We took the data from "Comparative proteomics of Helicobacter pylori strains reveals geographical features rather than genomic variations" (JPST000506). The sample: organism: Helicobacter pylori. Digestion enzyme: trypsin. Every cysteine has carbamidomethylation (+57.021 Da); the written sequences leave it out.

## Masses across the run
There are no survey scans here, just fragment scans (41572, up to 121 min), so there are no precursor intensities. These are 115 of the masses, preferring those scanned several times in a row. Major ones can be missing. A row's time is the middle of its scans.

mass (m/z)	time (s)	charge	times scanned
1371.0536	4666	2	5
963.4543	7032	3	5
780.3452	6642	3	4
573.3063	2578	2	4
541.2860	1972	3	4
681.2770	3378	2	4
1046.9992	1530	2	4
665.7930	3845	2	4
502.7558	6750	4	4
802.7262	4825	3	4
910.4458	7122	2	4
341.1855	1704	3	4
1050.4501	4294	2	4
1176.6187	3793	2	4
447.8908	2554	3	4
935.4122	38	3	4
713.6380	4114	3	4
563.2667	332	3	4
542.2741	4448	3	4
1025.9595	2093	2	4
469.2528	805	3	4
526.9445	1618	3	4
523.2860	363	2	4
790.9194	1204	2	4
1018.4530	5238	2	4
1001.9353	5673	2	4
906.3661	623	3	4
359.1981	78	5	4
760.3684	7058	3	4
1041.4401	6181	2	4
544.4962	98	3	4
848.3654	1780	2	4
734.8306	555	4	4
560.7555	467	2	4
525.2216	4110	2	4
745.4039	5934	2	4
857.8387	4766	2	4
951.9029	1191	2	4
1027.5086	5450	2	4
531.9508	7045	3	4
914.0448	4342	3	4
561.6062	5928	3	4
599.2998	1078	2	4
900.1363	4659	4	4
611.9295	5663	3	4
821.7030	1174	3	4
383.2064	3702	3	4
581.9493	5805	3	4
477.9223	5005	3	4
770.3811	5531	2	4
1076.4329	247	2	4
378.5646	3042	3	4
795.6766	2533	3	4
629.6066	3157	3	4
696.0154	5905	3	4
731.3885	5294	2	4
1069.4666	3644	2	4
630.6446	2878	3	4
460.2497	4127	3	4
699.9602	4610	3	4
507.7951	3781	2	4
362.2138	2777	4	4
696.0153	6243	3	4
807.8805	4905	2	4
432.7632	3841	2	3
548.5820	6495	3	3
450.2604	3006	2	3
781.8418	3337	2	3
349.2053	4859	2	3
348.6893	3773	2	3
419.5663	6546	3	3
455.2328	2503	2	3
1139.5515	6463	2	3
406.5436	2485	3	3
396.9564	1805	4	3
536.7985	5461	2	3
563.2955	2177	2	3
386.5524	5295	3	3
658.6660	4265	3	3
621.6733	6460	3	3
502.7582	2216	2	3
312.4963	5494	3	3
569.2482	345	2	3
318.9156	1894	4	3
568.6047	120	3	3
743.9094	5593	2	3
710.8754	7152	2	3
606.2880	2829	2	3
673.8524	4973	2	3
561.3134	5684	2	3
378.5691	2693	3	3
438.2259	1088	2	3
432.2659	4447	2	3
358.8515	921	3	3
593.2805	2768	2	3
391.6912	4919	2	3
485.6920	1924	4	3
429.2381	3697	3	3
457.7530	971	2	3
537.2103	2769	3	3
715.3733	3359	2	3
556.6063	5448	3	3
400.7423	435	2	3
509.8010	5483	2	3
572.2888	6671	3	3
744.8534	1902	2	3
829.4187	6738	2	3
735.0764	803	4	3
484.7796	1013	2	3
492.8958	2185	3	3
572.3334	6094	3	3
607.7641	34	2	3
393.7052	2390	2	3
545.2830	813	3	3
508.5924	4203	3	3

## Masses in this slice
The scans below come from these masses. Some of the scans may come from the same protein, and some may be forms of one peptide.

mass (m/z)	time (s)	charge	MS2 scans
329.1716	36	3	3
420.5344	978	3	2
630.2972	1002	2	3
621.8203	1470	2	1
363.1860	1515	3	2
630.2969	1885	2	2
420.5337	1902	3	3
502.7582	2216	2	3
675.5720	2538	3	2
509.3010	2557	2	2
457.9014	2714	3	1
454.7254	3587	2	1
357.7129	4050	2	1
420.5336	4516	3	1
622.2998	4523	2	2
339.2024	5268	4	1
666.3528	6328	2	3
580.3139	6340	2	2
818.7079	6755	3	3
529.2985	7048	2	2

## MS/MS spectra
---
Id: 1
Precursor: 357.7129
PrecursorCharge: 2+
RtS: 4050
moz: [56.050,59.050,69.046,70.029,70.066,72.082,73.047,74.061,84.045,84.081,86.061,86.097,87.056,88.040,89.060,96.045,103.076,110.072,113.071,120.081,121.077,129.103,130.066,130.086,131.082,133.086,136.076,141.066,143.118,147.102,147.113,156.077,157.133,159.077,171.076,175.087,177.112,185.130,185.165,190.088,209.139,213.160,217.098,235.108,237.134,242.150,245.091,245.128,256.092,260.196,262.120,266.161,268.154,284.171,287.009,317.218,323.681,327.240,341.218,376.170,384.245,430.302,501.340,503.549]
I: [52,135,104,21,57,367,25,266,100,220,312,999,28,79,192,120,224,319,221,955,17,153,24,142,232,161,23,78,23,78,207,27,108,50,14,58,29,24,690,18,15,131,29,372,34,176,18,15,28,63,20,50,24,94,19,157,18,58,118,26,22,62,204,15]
Top candidate: no peptide assigned

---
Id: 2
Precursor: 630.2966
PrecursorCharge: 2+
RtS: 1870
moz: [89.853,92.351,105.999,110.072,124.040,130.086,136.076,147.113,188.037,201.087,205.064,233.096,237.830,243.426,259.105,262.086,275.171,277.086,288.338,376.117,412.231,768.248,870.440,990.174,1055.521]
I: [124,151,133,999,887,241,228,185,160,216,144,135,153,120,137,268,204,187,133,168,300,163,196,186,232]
Top candidate: GM[Oxidation]GGAMDLVHGAK (99%)
Protein: Succinyl-CoA:3-ketoacid coenzyme A transferase subunit B (scoB, P56007)
Annotated peaks: 110.072 is imm H | 130.086 is y1-NH3 | 147.113 is y1 | 205.064 is b2 | 262.086 is b3 | 275.171 is y3 | 412.231 is y4 | 870.440 is y8 | 1055.521 is y11

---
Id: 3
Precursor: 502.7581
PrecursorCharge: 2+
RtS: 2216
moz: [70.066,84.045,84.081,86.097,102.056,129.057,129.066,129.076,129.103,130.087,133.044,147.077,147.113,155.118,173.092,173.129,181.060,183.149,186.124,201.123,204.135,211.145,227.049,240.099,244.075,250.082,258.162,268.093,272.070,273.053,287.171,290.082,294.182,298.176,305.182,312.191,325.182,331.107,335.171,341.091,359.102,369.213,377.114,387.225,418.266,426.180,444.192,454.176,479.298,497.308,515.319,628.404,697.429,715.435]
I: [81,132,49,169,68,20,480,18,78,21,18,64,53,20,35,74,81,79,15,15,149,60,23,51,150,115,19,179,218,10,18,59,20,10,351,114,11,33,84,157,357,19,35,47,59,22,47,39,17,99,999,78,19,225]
Top candidate: ECSLPLTGK (99%)
Protein: Succinyl-CoA:3-ketoacid coenzyme A transferase subunit B (scoB, P56007)
Annotated peaks: 70.066 is imm P | 84.045 is imm E-H2O | 84.081 is imm K-NH3 | 86.097 is imm L/I | 102.056 is a1 | 129.103 is y1-H2O | 130.087 is y1-NH3 | 133.044 is imm C(cam) | 147.113 is y1 | 183.149 is internal LP-CO | 186.124 is y2-H2O | 201.123 is y4-NH3++ | 204.135 is y2 | 211.145 is internal LP | 258.162 is y5++ | 272.070 is b2-H2O | 287.171 is y3-H2O | 290.082 is b2 | 294.182 is internal PLT-H2O | 298.176 is internal SLP | 305.182 is y3 | 312.191 is internal PLT | 359.102 is b3-H2O | 369.213 is internal PLTG | 377.114 is b3 | 418.266 is y4 | 497.308 is y5-H2O | 515.319 is y5 | 628.404 is y6 | 697.429 is y7-H2O | 715.435 is y7

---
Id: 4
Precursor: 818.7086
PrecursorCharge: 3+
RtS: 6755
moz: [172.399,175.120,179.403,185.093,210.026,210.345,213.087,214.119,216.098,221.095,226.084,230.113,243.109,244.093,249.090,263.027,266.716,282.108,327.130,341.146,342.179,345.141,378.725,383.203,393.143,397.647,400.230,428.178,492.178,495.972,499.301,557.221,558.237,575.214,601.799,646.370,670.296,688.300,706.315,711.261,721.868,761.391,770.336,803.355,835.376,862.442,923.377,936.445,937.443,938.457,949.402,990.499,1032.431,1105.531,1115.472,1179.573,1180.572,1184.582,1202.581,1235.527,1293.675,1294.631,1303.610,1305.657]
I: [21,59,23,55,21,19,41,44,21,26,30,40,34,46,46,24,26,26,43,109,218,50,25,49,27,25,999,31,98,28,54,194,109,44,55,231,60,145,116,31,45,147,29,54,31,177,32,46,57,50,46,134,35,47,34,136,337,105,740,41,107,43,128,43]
Top candidate: M[Oxidation]TNETIDQTTTPDQTDFVPQR (99%)
Protein: Cag pathogenicity island protein CagA (CagA, A0A097ZNM8)
Annotated peaks: 175.120 is y1 | 185.093 is b2-CH4SO | 213.087 is internal PD | 216.098 is internal TN | 221.095 is a2 | 226.084 is internal NE-H2O | 230.113 is internal QT | 244.093 is internal NE | 249.090 is b2 | 327.130 is internal TNE-H2O | 341.146 is internal PDQ | 345.141 is internal TNE | 383.203 is y3-NH3 | 400.230 is y3 | 428.178 is b4-CH4SO | 492.178 is b4 | 499.301 is y4 | 557.221 is internal PDQTD | 575.214 is b5-H2O | 601.799 is y10++ | 646.370 is y5 | 688.300 is b6-H2O | 706.315 is b6 | 761.391 is y6 | 862.442 is y7 | 949.402 is b8 | 990.499 is y8 | 1032.431 is b9-H2O | 1105.531 is y9 | 1184.582 is y10-H2O | 1202.581 is y10 | 1235.527 is b11-NH3 | 1303.610 is y11

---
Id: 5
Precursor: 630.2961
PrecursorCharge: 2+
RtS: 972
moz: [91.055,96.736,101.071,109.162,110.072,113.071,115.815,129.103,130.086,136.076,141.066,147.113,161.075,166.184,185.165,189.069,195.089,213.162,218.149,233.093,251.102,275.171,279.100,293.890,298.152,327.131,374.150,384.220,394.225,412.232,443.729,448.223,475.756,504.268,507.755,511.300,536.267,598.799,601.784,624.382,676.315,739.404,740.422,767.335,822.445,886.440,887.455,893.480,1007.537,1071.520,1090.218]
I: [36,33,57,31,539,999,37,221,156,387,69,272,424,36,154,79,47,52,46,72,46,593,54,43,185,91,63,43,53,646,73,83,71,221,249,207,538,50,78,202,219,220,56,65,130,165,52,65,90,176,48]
The same precursor as scan 2, but 15 min earlier. A modification may sit on another residue here, which would move the fragments between the two sites. The peaks in common include scan 2's y1, y3 and y4.
Top candidate: GMGGAM[Oxidation]DLVHGAK (99%)
Protein: Succinyl-CoA:3-ketoacid coenzyme A transferase subunit B (scoB, P56007)
Annotated peaks: 110.072 is imm H | 129.103 is y1-H2O | 130.086 is y1-NH3 | 147.113 is y1 | 161.075 is a2 | 185.165 is internal LV-CO | 189.069 is b2 | 195.089 is internal HG | 213.162 is internal LV | 218.149 is y2 | 275.171 is y3 | 374.150 is b5 | 412.232 is y4 | 443.729 is y8++ | 475.756 is y10-CH4SO++ | 504.268 is y11-CH4SO++ | 507.755 is y10++ | 511.300 is y5 | 536.267 is y11++ | 601.784 is y12++ | 624.382 is y6 | 739.404 is y7 | 822.445 is y8-CH4SO | 886.440 is y8 | 893.480 is y9-CH4SO | 1071.520 is y11

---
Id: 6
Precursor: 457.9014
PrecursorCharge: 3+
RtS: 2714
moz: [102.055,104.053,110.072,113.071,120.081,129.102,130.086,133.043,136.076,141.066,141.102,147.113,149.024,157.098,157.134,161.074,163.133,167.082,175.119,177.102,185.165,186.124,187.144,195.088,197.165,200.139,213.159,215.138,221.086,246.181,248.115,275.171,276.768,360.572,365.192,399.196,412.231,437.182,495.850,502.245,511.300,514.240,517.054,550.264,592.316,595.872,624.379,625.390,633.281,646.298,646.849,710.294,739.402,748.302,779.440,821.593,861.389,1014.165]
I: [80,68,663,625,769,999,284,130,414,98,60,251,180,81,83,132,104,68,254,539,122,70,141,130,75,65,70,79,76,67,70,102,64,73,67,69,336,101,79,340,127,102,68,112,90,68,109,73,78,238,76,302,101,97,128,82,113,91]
Compared with scan 2, this peptide measures about 112.10 Da heavier. The peaks in common include scan 2's y1, y3 and y4.
Top candidate: KGMGGAMDLVHGAK (99%)
Protein: Succinyl-CoA:3-ketoacid coenzyme A transferase subunit B (scoB, P56007)
Annotated peaks: 104.053 is imm M | 110.072 is imm H | 129.102 is y1-H2O | 130.086 is y1-NH3 | 147.113 is y1 | 186.124 is b2 | 200.139 is y2-H2O | 275.171 is y3 | 365.192 is internal VHGA | 412.231 is y4 | 502.245 is b6 | 511.300 is y5 | 624.379 is y6 | 633.281 is b7 | 739.402 is y7 | 748.302 is b8 | 861.389 is b9

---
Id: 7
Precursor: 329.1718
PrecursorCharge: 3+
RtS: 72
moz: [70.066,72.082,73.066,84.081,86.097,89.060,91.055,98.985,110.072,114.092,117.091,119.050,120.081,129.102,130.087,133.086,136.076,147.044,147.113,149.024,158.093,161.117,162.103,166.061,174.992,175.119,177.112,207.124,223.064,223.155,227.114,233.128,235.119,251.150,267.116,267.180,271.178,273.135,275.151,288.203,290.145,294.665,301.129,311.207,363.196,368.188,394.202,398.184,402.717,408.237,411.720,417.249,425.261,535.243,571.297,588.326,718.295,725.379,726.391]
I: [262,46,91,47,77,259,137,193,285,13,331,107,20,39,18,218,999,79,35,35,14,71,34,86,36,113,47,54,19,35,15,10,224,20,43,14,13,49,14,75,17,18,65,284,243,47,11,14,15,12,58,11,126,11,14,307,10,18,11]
Top candidate: YPHYHLR (99%)
Protein: Flagellar assembly factor FliW (fliW2, A0A0B2EGF8)
Annotated peaks: 70.066 is imm P | 86.097 is imm L/I | 110.072 is imm H | 136.076 is imm Y | 158.093 is y1-NH3 | 175.119 is y1 | 207.124 is internal PH-CO | 223.155 is internal HL-CO | 233.128 is a2 | 235.119 is internal PH | 251.150 is internal HL | 271.178 is y2-NH3 | 273.135 is internal HY-CO | 288.203 is y2 | 294.665 is y4++ | 301.129 is internal HY | 363.196 is y5++ | 398.184 is b3 | 408.237 is y3-NH3 | 411.720 is y6++ | 425.261 is y3 | 535.243 is internal PHYH | 571.297 is y4-NH3 | 588.326 is y4 | 725.379 is y5

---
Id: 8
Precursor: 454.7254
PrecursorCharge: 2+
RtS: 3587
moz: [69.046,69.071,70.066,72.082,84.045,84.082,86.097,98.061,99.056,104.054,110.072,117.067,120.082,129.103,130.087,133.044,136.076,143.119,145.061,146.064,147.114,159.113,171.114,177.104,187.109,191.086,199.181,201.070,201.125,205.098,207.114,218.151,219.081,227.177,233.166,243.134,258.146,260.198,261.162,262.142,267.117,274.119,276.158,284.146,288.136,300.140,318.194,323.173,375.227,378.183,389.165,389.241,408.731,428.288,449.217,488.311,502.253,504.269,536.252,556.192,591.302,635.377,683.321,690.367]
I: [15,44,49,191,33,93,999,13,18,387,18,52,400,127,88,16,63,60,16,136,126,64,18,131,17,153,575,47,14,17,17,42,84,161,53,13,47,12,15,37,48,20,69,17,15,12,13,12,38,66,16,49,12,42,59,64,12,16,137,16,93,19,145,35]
Top candidate: MSVSDLEK (99%)
Protein: Glutamyl-tRNA reductase (hemA, A0A7K1NYX9)
Annotated peaks: 72.082 is imm V | 84.045 is imm E-H2O | 84.082 is imm K-NH3 | 86.097 is imm L/I | 104.054 is imm M | 129.103 is y1-H2O | 130.087 is y1-NH3 | 147.114 is y1 | 159.113 is internal SV-CO | 187.109 is internal SV | 191.086 is a2 | 201.070 is b2-H2O | 219.081 is b2 | 243.134 is internal LE | 258.146 is y2-H2O | 276.158 is y2 | 300.140 is b3-H2O | 389.241 is y3 | 504.269 is y4 | 591.302 is y5 | 690.367 is y6
Likely co-fragmented peptide: ILFSACAK, 2+, precursor 455.25. Ions: 218.151 is y2 | 227.177 is b2 | 378.183 is y3 | 449.217 is y4 | 536.252 is y5 | 683.321 is y6

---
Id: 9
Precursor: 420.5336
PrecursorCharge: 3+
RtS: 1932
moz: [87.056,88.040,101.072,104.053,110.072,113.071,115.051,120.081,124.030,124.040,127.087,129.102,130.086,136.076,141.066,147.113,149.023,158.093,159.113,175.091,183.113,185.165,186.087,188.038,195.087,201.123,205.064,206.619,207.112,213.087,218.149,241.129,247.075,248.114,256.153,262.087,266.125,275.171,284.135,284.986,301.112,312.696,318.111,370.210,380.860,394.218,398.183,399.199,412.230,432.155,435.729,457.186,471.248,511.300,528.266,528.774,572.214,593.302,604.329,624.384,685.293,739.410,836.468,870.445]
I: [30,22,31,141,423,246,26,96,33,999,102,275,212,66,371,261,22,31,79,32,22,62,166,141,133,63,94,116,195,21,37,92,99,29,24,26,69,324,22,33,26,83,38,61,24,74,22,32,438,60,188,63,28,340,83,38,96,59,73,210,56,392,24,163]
The same neutral mass as scan 2, in a different charge state. Recurring here: scan 2's b2, b3, y1, y3, y4 and y8.
Top candidate: GM[Oxidation]GGAMDLVHGAK (99%)
Protein: Succinyl-CoA:3-ketoacid coenzyme A transferase subunit B (scoB, P56007)
Annotated peaks: 87.056 is internal GG-CO | 88.040 is imm D | 104.053 is imm M | 110.072 is imm H | 115.051 is internal GG | 129.102 is y1-H2O | 130.086 is y1-NH3 | 141.066 is b2-CH4SO | 147.113 is y1 | 186.087 is internal GGA | 195.087 is internal HG | 201.123 is y2-NH3 | 205.064 is b2 | 206.619 is y4++ | 218.149 is y2 | 247.075 is internal MD | 256.153 is y5++ | 262.087 is b3 | 266.125 is internal HGA | 275.171 is y3 | 312.696 is y6++ | 318.111 is internal AMD | 370.210 is y7++ | 394.218 is y4-H2O | 399.199 is precursor-CH4SO+++ | 412.230 is y4 | 435.729 is y8++ | 457.186 is b6-CH4SO | 471.248 is y9++ | 511.300 is y5 | 528.266 is y11++ | 572.214 is b7-CH4SO | 624.384 is y6 | 685.293 is b8-CH4SO | 739.410 is y7 | 870.445 is y8

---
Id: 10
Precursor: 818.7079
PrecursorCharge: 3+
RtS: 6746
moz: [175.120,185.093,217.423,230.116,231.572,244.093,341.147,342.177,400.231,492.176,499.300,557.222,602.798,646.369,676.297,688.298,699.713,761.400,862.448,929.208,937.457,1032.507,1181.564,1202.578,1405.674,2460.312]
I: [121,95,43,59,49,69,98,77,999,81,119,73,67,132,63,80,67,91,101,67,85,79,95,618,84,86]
The same precursor as scan 4 and at about the same time. The peaks in common include scan 4's b4, y1, y3, y4, y5, y6, y7 and y10.
Top candidate: M[Oxidation]TNETIDQTTTPDQTDFVPQR (85%); alternatively M[Oxidation]TNETINQTTTPDETDFVPQR (5%)
More than one sequence is compatible with the scan.
Protein: Cag pathogenicity island protein CagA (CagA, A0A097ZNM8)
Annotated peaks under the best match: 175.120 is y1 | 185.093 is b2-CH4SO | 230.116 is internal QT | 244.093 is internal NE | 341.147 is internal PDQ | 400.231 is y3 | 492.176 is b4 | 499.300 is y4 | 557.222 is internal PDQTD | 646.369 is y5 | 688.298 is b6-H2O | 761.400 is y6 | 862.448 is y7 | 1202.578 is y10

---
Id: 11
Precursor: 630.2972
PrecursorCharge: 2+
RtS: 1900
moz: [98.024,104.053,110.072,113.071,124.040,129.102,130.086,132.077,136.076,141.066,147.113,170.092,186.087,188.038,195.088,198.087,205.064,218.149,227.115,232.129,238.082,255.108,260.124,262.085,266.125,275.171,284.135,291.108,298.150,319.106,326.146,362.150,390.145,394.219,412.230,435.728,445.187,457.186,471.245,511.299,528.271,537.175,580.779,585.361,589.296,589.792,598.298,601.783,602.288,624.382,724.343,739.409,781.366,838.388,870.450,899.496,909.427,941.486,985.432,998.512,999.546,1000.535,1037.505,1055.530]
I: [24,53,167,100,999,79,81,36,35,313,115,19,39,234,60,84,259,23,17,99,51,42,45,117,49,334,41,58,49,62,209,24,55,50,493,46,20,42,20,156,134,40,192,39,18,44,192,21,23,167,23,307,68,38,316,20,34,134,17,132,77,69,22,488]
The same neutral mass as scan 9, in a different charge state. The peaks in common include that scan's y4, y5, y6, y7, y8, y8++, y9++ and y11++.
Top candidate: GM[Oxidation]GGAMDLVHGAK (99%)
Protein: Succinyl-CoA:3-ketoacid coenzyme A transferase subunit B (scoB, P56007)
Annotated peaks: 104.053 is imm M | 110.072 is imm H | 129.102 is y1-H2O | 130.086 is y1-NH3 | 141.066 is b2-CH4SO | 147.113 is y1 | 186.087 is internal GGA | 195.088 is internal HG | 198.087 is b3-CH4SO | 205.064 is b2 | 218.149 is y2 | 255.108 is b4-CH4SO | 262.085 is b3 | 266.125 is internal HGA | 275.171 is y3 | 319.106 is b4 | 326.146 is b5-CH4SO | 362.150 is a5 | 390.145 is b5 | 394.219 is y4-H2O | 412.230 is y4 | 435.728 is y8++ | 457.186 is b6-CH4SO | 471.245 is y9++ | 511.299 is y5 | 528.271 is y11++ | 598.298 is precursor-CH4SO++ | 601.783 is y12++ | 602.288 is y12++ iso1 | 624.382 is y6 | 739.409 is y7 | 870.450 is y8 | 941.486 is y9 | 985.432 is b10 | 998.512 is y10 | 1055.530 is y11

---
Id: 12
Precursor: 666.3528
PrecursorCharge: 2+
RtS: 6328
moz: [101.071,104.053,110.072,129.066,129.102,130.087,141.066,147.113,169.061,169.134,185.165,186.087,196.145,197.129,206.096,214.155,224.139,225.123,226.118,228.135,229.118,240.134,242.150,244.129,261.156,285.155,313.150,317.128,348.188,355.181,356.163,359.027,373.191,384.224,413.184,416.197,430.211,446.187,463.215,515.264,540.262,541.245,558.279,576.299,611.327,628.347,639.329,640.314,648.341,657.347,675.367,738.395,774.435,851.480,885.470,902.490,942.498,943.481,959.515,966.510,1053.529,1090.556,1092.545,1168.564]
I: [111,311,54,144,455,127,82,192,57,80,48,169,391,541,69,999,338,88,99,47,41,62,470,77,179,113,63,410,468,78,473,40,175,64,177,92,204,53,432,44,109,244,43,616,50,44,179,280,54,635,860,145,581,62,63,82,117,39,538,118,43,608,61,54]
Top candidate: QLMGQVVLDSNK (99%)
Protein: Flagellar assembly factor FliW (fliW2, A0A0B2EGF8)
Annotated peaks: 101.071 is a1 | 104.053 is imm M | 129.102 is y1-H2O | 130.087 is y1-NH3 | 147.113 is y1 | 186.087 is internal GQ | 214.155 is a2 | 224.139 is b2-H2O | 225.123 is b2-NH3 | 228.135 is internal QV | 229.118 is internal LD | 242.150 is b2 | 244.129 is y2-NH3 | 261.156 is y2 | 285.155 is internal GQV | 317.128 is internal MGQ | 348.188 is y3 | 355.181 is b3-H2O | 356.163 is b3-NH3 | 373.191 is b3 | 384.224 is internal GQVV | 413.184 is b4-NH3 | 416.197 is internal MGQV | 430.211 is b4 | 446.187 is y4-NH3 | 463.215 is y4 | 540.262 is b5-H2O | 541.245 is b5-NH3 | 576.299 is y5 | 639.329 is b6-H2O | 640.314 is b6-NH3 | 675.367 is y6 | 738.395 is b7-H2O | 774.435 is y7 | 851.480 is b8-H2O | 885.470 is y8-NH3 | 902.490 is y8 | 942.498 is y9-NH3 | 959.515 is y9 | 966.510 is b9-H2O | 1090.556 is y10 | 1168.564 is b11-NH3

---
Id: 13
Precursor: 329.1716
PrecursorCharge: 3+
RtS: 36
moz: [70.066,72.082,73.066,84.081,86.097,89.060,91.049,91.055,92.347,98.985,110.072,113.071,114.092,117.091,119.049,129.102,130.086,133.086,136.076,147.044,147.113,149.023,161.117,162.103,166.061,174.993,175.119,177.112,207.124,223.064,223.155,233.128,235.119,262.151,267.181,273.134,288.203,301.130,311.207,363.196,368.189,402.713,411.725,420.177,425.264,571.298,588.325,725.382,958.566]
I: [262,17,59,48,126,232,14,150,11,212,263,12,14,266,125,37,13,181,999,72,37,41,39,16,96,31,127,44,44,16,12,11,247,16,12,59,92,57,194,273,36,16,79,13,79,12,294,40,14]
Same precursor as scan 7. Shared peaks include that scan's y1, y2, y3, y4, y5, y5++ and y6++.
Top candidate: YPHYHLR (99%)
Protein: Flagellar assembly factor FliW (fliW2, A0A0B2EGF8)
Annotated peaks: 70.066 is imm P | 86.097 is imm L/I | 110.072 is imm H | 136.076 is imm Y | 175.119 is y1 | 207.124 is internal PH-CO | 233.128 is a2 | 235.119 is internal PH | 273.134 is internal HY-CO | 288.203 is y2 | 301.130 is internal HY | 363.196 is y5++ | 411.725 is y6++ | 425.264 is y3 | 571.298 is y4-NH3 | 588.325 is y4 | 725.382 is y5

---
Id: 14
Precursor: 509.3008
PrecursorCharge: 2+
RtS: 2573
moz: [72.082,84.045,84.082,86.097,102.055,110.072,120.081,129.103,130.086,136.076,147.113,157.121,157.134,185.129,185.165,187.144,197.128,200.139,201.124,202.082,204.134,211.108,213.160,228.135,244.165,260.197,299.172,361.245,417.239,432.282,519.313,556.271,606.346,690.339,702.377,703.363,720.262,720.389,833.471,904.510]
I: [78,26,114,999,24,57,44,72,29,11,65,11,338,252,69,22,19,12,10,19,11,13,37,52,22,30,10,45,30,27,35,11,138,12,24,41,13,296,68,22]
Top candidate: LAINSSATLK (99%)
Protein: Glutamyl-tRNA reductase (hemA, A0A7K1NYX9)
Annotated peaks: 84.082 is imm K-NH3 | 86.097 is imm L/I | 129.103 is y1-H2O | 130.086 is y1-NH3 | 147.113 is y1 | 157.134 is a2 | 185.129 is b2 | 200.139 is internal IN-CO | 202.082 is internal NS | 228.135 is internal IN | 260.197 is y2 | 299.172 is internal AIN | 361.245 is y3 | 417.239 is y8++ | 432.282 is y4 | 519.313 is y5 | 606.346 is y6 | 702.377 is y7-H2O | 703.363 is y7-NH3 | 720.389 is y7 | 833.471 is y8 | 904.510 is y9

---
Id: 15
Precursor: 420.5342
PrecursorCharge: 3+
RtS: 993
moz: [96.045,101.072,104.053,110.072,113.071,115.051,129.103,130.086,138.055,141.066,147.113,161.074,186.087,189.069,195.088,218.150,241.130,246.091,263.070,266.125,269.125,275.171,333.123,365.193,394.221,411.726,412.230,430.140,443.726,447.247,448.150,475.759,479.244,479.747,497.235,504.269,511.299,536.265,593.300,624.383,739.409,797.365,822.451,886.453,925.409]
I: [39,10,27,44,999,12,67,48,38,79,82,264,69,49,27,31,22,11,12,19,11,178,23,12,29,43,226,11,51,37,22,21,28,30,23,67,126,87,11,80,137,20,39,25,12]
Same neutral mass as scan 11, at another charge, but 15 min earlier. A modification may sit on another residue here, which would move the fragments between the two sites. Recurring here: scan 11's y1, y2, y3, y4, y5, y6 and y7.
Top candidate: GMGGAM[Oxidation]DLVHGAK (99%)
Protein: Succinyl-CoA:3-ketoacid coenzyme A transferase subunit B (scoB, P56007)
Annotated peaks: 104.053 is imm M | 110.072 is imm H | 115.051 is internal GG | 129.103 is y1-H2O | 130.086 is y1-NH3 | 147.113 is y1 | 161.074 is a2 | 186.087 is internal GGA | 189.069 is b2 | 195.088 is internal HG | 218.150 is y2 | 246.091 is b3 | 263.070 is internal M[Oxidation]D | 266.125 is internal HGA | 275.171 is y3 | 333.123 is internal GGAM[Oxidation] | 365.193 is internal VHGA | 394.221 is y4-H2O | 411.726 is y8-CH4SO++ | 412.230 is y4 | 443.726 is y8++ | 447.247 is y9-CH4SO++ | 479.244 is y9++ | 479.747 is y9++ iso1 | 504.269 is y11-CH4SO++ | 511.299 is y5 | 536.265 is y11++ | 624.383 is y6 | 739.409 is y7 | 822.451 is y8-CH4SO | 886.453 is y8

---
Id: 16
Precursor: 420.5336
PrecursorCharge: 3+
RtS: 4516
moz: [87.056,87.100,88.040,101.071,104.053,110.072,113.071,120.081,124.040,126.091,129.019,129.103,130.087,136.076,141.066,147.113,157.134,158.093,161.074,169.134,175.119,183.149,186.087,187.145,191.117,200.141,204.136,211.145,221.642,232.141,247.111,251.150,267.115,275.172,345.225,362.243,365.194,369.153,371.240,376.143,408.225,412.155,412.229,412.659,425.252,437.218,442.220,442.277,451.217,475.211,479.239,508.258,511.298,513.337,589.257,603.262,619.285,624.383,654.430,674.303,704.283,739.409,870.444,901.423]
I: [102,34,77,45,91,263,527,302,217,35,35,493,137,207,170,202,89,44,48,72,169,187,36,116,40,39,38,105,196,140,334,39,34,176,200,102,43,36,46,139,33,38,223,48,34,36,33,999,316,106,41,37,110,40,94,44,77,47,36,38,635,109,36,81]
Same precursor as scan 9, but 43 min later. A modification may sit on another residue here, which would move the fragments between the two sites. Shared peaks include scan 9's y1, y3, y4, y5, y6 and y7.
Top candidate: GMGGAM[Oxidation]DLVHGAK (70%); alternatively GM[Oxidation]GGAMDLVHGAK (25%)
These differ only in where the modification sits.
Protein: Succinyl-CoA:3-ketoacid coenzyme A transferase subunit B (scoB, P56007)
Annotated peaks under the best match: 88.040 is imm D | 104.053 is imm M | 110.072 is imm H | 129.103 is y1-H2O | 130.087 is y1-NH3 | 147.113 is y1 | 161.074 is a2 | 200.141 is y2-H2O | 275.172 is y3 | 412.229 is y4 | 479.239 is y9++ | 511.298 is y5 | 624.383 is y6 | 739.409 is y7

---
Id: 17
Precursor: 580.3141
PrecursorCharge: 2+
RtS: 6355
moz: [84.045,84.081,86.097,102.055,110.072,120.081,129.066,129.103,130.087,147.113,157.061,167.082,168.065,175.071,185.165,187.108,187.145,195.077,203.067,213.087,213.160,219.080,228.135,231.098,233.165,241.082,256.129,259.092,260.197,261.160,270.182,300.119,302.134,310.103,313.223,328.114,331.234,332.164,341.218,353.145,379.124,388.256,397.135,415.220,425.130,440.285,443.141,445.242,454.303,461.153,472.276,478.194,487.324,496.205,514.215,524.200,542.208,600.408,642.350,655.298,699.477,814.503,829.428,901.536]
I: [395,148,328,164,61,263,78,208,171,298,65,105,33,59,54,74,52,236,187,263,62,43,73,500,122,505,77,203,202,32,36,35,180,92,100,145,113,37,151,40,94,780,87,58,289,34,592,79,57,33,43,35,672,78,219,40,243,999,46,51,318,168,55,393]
Top candidate: EESDVLVGAIK (99%)
Protein: Glutamyl-tRNA reductase (hemA, A0A7K1NYX9)
Annotated peaks: 84.045 is imm E-H2O | 84.081 is imm K-NH3 | 86.097 is imm L/I | 102.055 is a1 | 129.066 is internal GA | 129.103 is y1-H2O | 130.087 is y1-NH3 | 147.113 is y1 | 175.071 is internal SD-CO | 185.165 is internal VL-CO | 203.067 is internal SD | 213.160 is internal VL | 228.135 is internal VGA | 231.098 is a2 | 241.082 is b2-H2O | 259.092 is b2 | 260.197 is y2 | 270.182 is internal LVG | 302.134 is internal SDV | 313.223 is y3-H2O | 328.114 is b3-H2O | 331.234 is y3 | 341.218 is internal LVGA | 388.256 is y4 | 415.220 is internal SDVL | 443.141 is b4-H2O | 461.153 is b4 | 487.324 is y5 | 542.208 is b5-H2O | 600.408 is y6 | 655.298 is b6-H2O | 699.477 is y7 | 814.503 is y8 | 901.536 is y9

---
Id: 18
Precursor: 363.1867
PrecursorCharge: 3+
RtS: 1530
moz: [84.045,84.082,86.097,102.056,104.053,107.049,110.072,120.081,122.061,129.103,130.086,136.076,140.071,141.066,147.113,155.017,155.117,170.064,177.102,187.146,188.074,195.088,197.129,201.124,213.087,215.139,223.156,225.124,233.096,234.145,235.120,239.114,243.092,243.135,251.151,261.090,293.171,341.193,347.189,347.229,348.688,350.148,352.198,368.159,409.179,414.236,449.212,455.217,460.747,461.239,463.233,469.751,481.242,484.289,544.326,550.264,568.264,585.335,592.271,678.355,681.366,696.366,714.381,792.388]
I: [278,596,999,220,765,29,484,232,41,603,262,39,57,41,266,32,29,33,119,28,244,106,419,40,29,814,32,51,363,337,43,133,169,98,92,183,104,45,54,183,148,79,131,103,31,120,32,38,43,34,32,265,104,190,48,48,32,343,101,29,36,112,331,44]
Top candidate: MELETHLSK (99%)
Protein: Glutamyl-tRNA reductase (hemA, A0A7K1NYX9)
Annotated peaks: 84.045 is imm E-H2O | 84.082 is imm K-NH3 | 86.097 is imm L/I | 102.056 is imm E | 104.053 is imm M | 110.072 is imm H | 129.103 is y1-H2O | 130.086 is y1-NH3 | 147.113 is y1 | 201.124 is internal LS | 215.139 is internal EL-CO | 223.156 is internal HL-CO | 225.124 is internal EL-H2O | 233.096 is a2 | 234.145 is y2 | 239.114 is internal TH | 243.135 is internal EL | 251.151 is internal HL | 261.090 is b2 | 293.171 is y5++ | 347.229 is y3 | 348.688 is y6-H2O++ | 350.148 is internal ETH-H2O | 352.198 is internal THL | 368.159 is internal ETH | 414.236 is y7++ | 469.751 is y8-H2O++ | 481.242 is internal LETH | 484.289 is y4 | 585.335 is y5 | 696.366 is y6-H2O | 714.381 is y6

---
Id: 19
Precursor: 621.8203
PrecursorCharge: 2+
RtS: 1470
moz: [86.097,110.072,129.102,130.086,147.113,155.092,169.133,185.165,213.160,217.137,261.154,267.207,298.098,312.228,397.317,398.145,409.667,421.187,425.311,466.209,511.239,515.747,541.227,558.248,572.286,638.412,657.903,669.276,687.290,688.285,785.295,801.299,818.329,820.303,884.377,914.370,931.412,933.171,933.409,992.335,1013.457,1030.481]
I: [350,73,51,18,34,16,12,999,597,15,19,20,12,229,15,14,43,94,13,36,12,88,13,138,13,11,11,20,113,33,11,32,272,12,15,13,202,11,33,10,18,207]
Top candidate: VIVIMEHCNK (99%)
Protein: Succinyl-CoA:3-ketoacid coenzyme A transferase subunit B (scoB, P56007)
Annotated peaks: 86.097 is imm L/I | 110.072 is imm H | 129.102 is y1-H2O | 130.086 is y1-NH3 | 147.113 is y1 | 185.165 is a2 | 213.160 is b2 | 261.154 is y2 | 298.098 is internal HC | 312.228 is b3 | 397.317 is a4 | 409.667 is y6++ | 421.187 is y3 | 425.311 is b4 | 466.209 is y7++ | 515.747 is y8++ | 558.248 is y4 | 572.286 is y9++ | 669.276 is y5-H2O | 687.290 is y5 | 801.299 is y6-NH3 | 818.329 is y6 | 931.412 is y7 | 1013.457 is y8-NH3 | 1030.481 is y8

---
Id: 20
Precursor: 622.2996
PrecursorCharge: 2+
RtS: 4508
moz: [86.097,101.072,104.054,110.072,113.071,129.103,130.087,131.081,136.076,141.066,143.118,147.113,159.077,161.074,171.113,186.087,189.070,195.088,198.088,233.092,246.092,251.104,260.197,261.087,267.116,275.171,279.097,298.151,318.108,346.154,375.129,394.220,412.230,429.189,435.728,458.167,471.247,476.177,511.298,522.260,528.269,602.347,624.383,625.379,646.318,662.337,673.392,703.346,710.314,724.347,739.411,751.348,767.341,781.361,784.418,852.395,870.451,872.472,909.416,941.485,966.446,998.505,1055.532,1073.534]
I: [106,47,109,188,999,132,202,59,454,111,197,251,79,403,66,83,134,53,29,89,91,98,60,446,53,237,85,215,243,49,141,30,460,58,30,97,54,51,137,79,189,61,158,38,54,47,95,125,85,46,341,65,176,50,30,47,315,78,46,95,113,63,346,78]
Relative to scan 5, the neutral mass is about 15.99 Da lighter. The peaks in common include scan 5's b2, y1, y3, y4, y5, y6 and y7. Shifted by that mass, divided by the ion's charge: that scan's y8 to 870.451, y8++ to 435.728, y11 to 1055.532, y11++ to 528.269.
Top candidate: GMGGAMDLVHGAK (99%)
Protein: Succinyl-CoA:3-ketoacid coenzyme A transferase subunit B (scoB, P56007)
Annotated peaks: 86.097 is imm L/I | 104.054 is imm M | 110.072 is imm H | 129.103 is y1-H2O | 130.087 is y1-NH3 | 147.113 is y1 | 161.074 is a2 | 186.087 is internal GGA | 189.070 is b2 | 195.088 is internal HG | 246.092 is b3 | 275.171 is y3 | 394.220 is y4-H2O | 412.230 is y4 | 435.728 is y8++ | 471.247 is y9++ | 511.298 is y5 | 528.269 is y11++ | 624.383 is y6 | 739.411 is y7 | 870.451 is y8 | 941.485 is y9 | 998.505 is y10 | 1055.532 is y11

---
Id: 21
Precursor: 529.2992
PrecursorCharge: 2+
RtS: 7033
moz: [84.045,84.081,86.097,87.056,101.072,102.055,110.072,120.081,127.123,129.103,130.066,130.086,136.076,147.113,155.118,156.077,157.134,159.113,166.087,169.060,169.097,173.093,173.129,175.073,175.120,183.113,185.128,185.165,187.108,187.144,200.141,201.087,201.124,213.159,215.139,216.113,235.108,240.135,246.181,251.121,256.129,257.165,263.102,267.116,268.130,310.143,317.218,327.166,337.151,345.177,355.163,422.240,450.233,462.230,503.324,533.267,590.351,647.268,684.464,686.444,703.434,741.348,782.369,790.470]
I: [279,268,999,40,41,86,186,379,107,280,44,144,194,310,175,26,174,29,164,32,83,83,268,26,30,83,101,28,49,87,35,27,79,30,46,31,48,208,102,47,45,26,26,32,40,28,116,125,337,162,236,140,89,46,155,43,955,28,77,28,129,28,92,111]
Top candidate: [Gln->pyro-Glu]-QGVSISSVAVK (99%)
Protein: Glutamyl-tRNA reductase (hemA, A0A7K1NYX9)
Annotated peaks: 84.045 is a1 | 84.081 is imm K-NH3 | 86.097 is imm L/I | 101.072 is imm Q | 129.103 is y1-H2O | 130.086 is y1-NH3 | 147.113 is y1 | 159.113 is internal VS-CO | 169.060 is b2 | 169.097 is internal VS-H2O | 173.129 is internal SI-CO | 175.073 is internal SS | 183.113 is internal SI-H2O | 187.108 is internal VS | 201.124 is internal SI | 240.135 is a3 | 246.181 is y2 | 268.130 is b3 | 317.218 is y3 | 327.166 is a4 | 337.151 is b4-H2O | 345.177 is internal SSVA | 355.163 is b4 | 450.233 is b5-H2O | 503.324 is y5 | 590.351 is y6 | 703.434 is y7 | 790.470 is y8

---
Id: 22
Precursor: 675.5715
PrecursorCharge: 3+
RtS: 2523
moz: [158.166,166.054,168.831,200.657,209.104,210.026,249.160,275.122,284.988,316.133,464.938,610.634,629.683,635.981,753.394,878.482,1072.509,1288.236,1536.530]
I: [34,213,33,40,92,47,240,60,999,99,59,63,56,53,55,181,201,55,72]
Top candidate: unassigned

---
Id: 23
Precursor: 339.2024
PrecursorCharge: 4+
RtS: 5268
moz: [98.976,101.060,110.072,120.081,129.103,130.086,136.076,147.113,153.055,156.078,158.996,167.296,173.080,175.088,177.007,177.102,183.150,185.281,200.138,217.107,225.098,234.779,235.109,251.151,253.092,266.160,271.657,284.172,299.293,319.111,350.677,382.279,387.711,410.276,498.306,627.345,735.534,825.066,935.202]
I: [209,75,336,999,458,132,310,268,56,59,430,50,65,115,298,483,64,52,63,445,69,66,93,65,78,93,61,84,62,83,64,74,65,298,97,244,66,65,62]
Top candidate: KAPILGFETIHK (99%)
Protein: Flagellar assembly factor FliW (fliW2, A0A0B2EGF8)
Annotated peaks: 110.072 is imm H | 120.081 is imm F | 129.103 is y1-H2O | 130.086 is y1-NH3 | 147.113 is y1 | 200.138 is b2 | 266.160 is y2-H2O | 284.172 is y2 | 382.279 is a4 | 387.711 is y6++ | 410.276 is b4 | 498.306 is y4 | 627.345 is y5

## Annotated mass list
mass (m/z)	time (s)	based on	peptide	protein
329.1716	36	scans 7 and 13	YPHYHLR	fliW2
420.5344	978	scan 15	GMGGAM[Oxidation]DLVHGAK	scoB
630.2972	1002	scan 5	GMGGAM[Oxidation]DLVHGAK	scoB
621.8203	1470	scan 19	VIVIMEHCNK	scoB
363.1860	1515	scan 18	MELETHLSK	hemA
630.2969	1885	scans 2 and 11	GM[Oxidation]GGAMDLVHGAK	scoB
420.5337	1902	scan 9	GM[Oxidation]GGAMDLVHGAK	scoB
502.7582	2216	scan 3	ECSLPLTGK	scoB
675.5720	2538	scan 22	no label	-
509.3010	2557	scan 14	LAINSSATLK	hemA
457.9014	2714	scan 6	KGMGGAMDLVHGAK	scoB
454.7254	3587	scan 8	MSVSDLEK	hemA
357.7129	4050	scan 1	no label	-
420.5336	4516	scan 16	GMGGAM[Oxidation]DLVHGAK (site uncertain)	scoB
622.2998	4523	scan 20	GMGGAMDLVHGAK	scoB
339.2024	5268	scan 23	KAPILGFETIHK	fliW2
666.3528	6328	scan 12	QLMGQVVLDSNK	fliW2
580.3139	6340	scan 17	EESDVLVGAIK	hemA
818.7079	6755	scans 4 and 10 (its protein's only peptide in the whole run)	M[Oxidation]TNETIDQTTTPDQTDFVPQR	CagA (rests on one peptide)
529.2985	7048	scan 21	[Gln->pyro-Glu]-QGVSISSVAVK	hemA

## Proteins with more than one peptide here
- Scans 2, 3, 5, 6, 9, 11, 15, 16, 19 and 20: 4 peptides of Succinyl-CoA:3-ketoacid coenzyme A transferase subunit B (scoB, P56007). These scans cover residues 120-133, 135-144 and 153-161 of its 207 residues.
- Scans 7, 12, 13 and 23: 3 peptides of Flagellar assembly factor FliW (fliW2, A0A0B2EGF8). These scans cover residues 6-17 and 102-120 of its 129 residues.
- Scans 8, 14, 17, 18 and 21: 5 peptides of Glutamyl-tRNA reductase (hemA, A0A7K1NYX9). These scans cover residues 1-9, 28-37, 91-98, 173-183 and 413-423 of its 449 residues.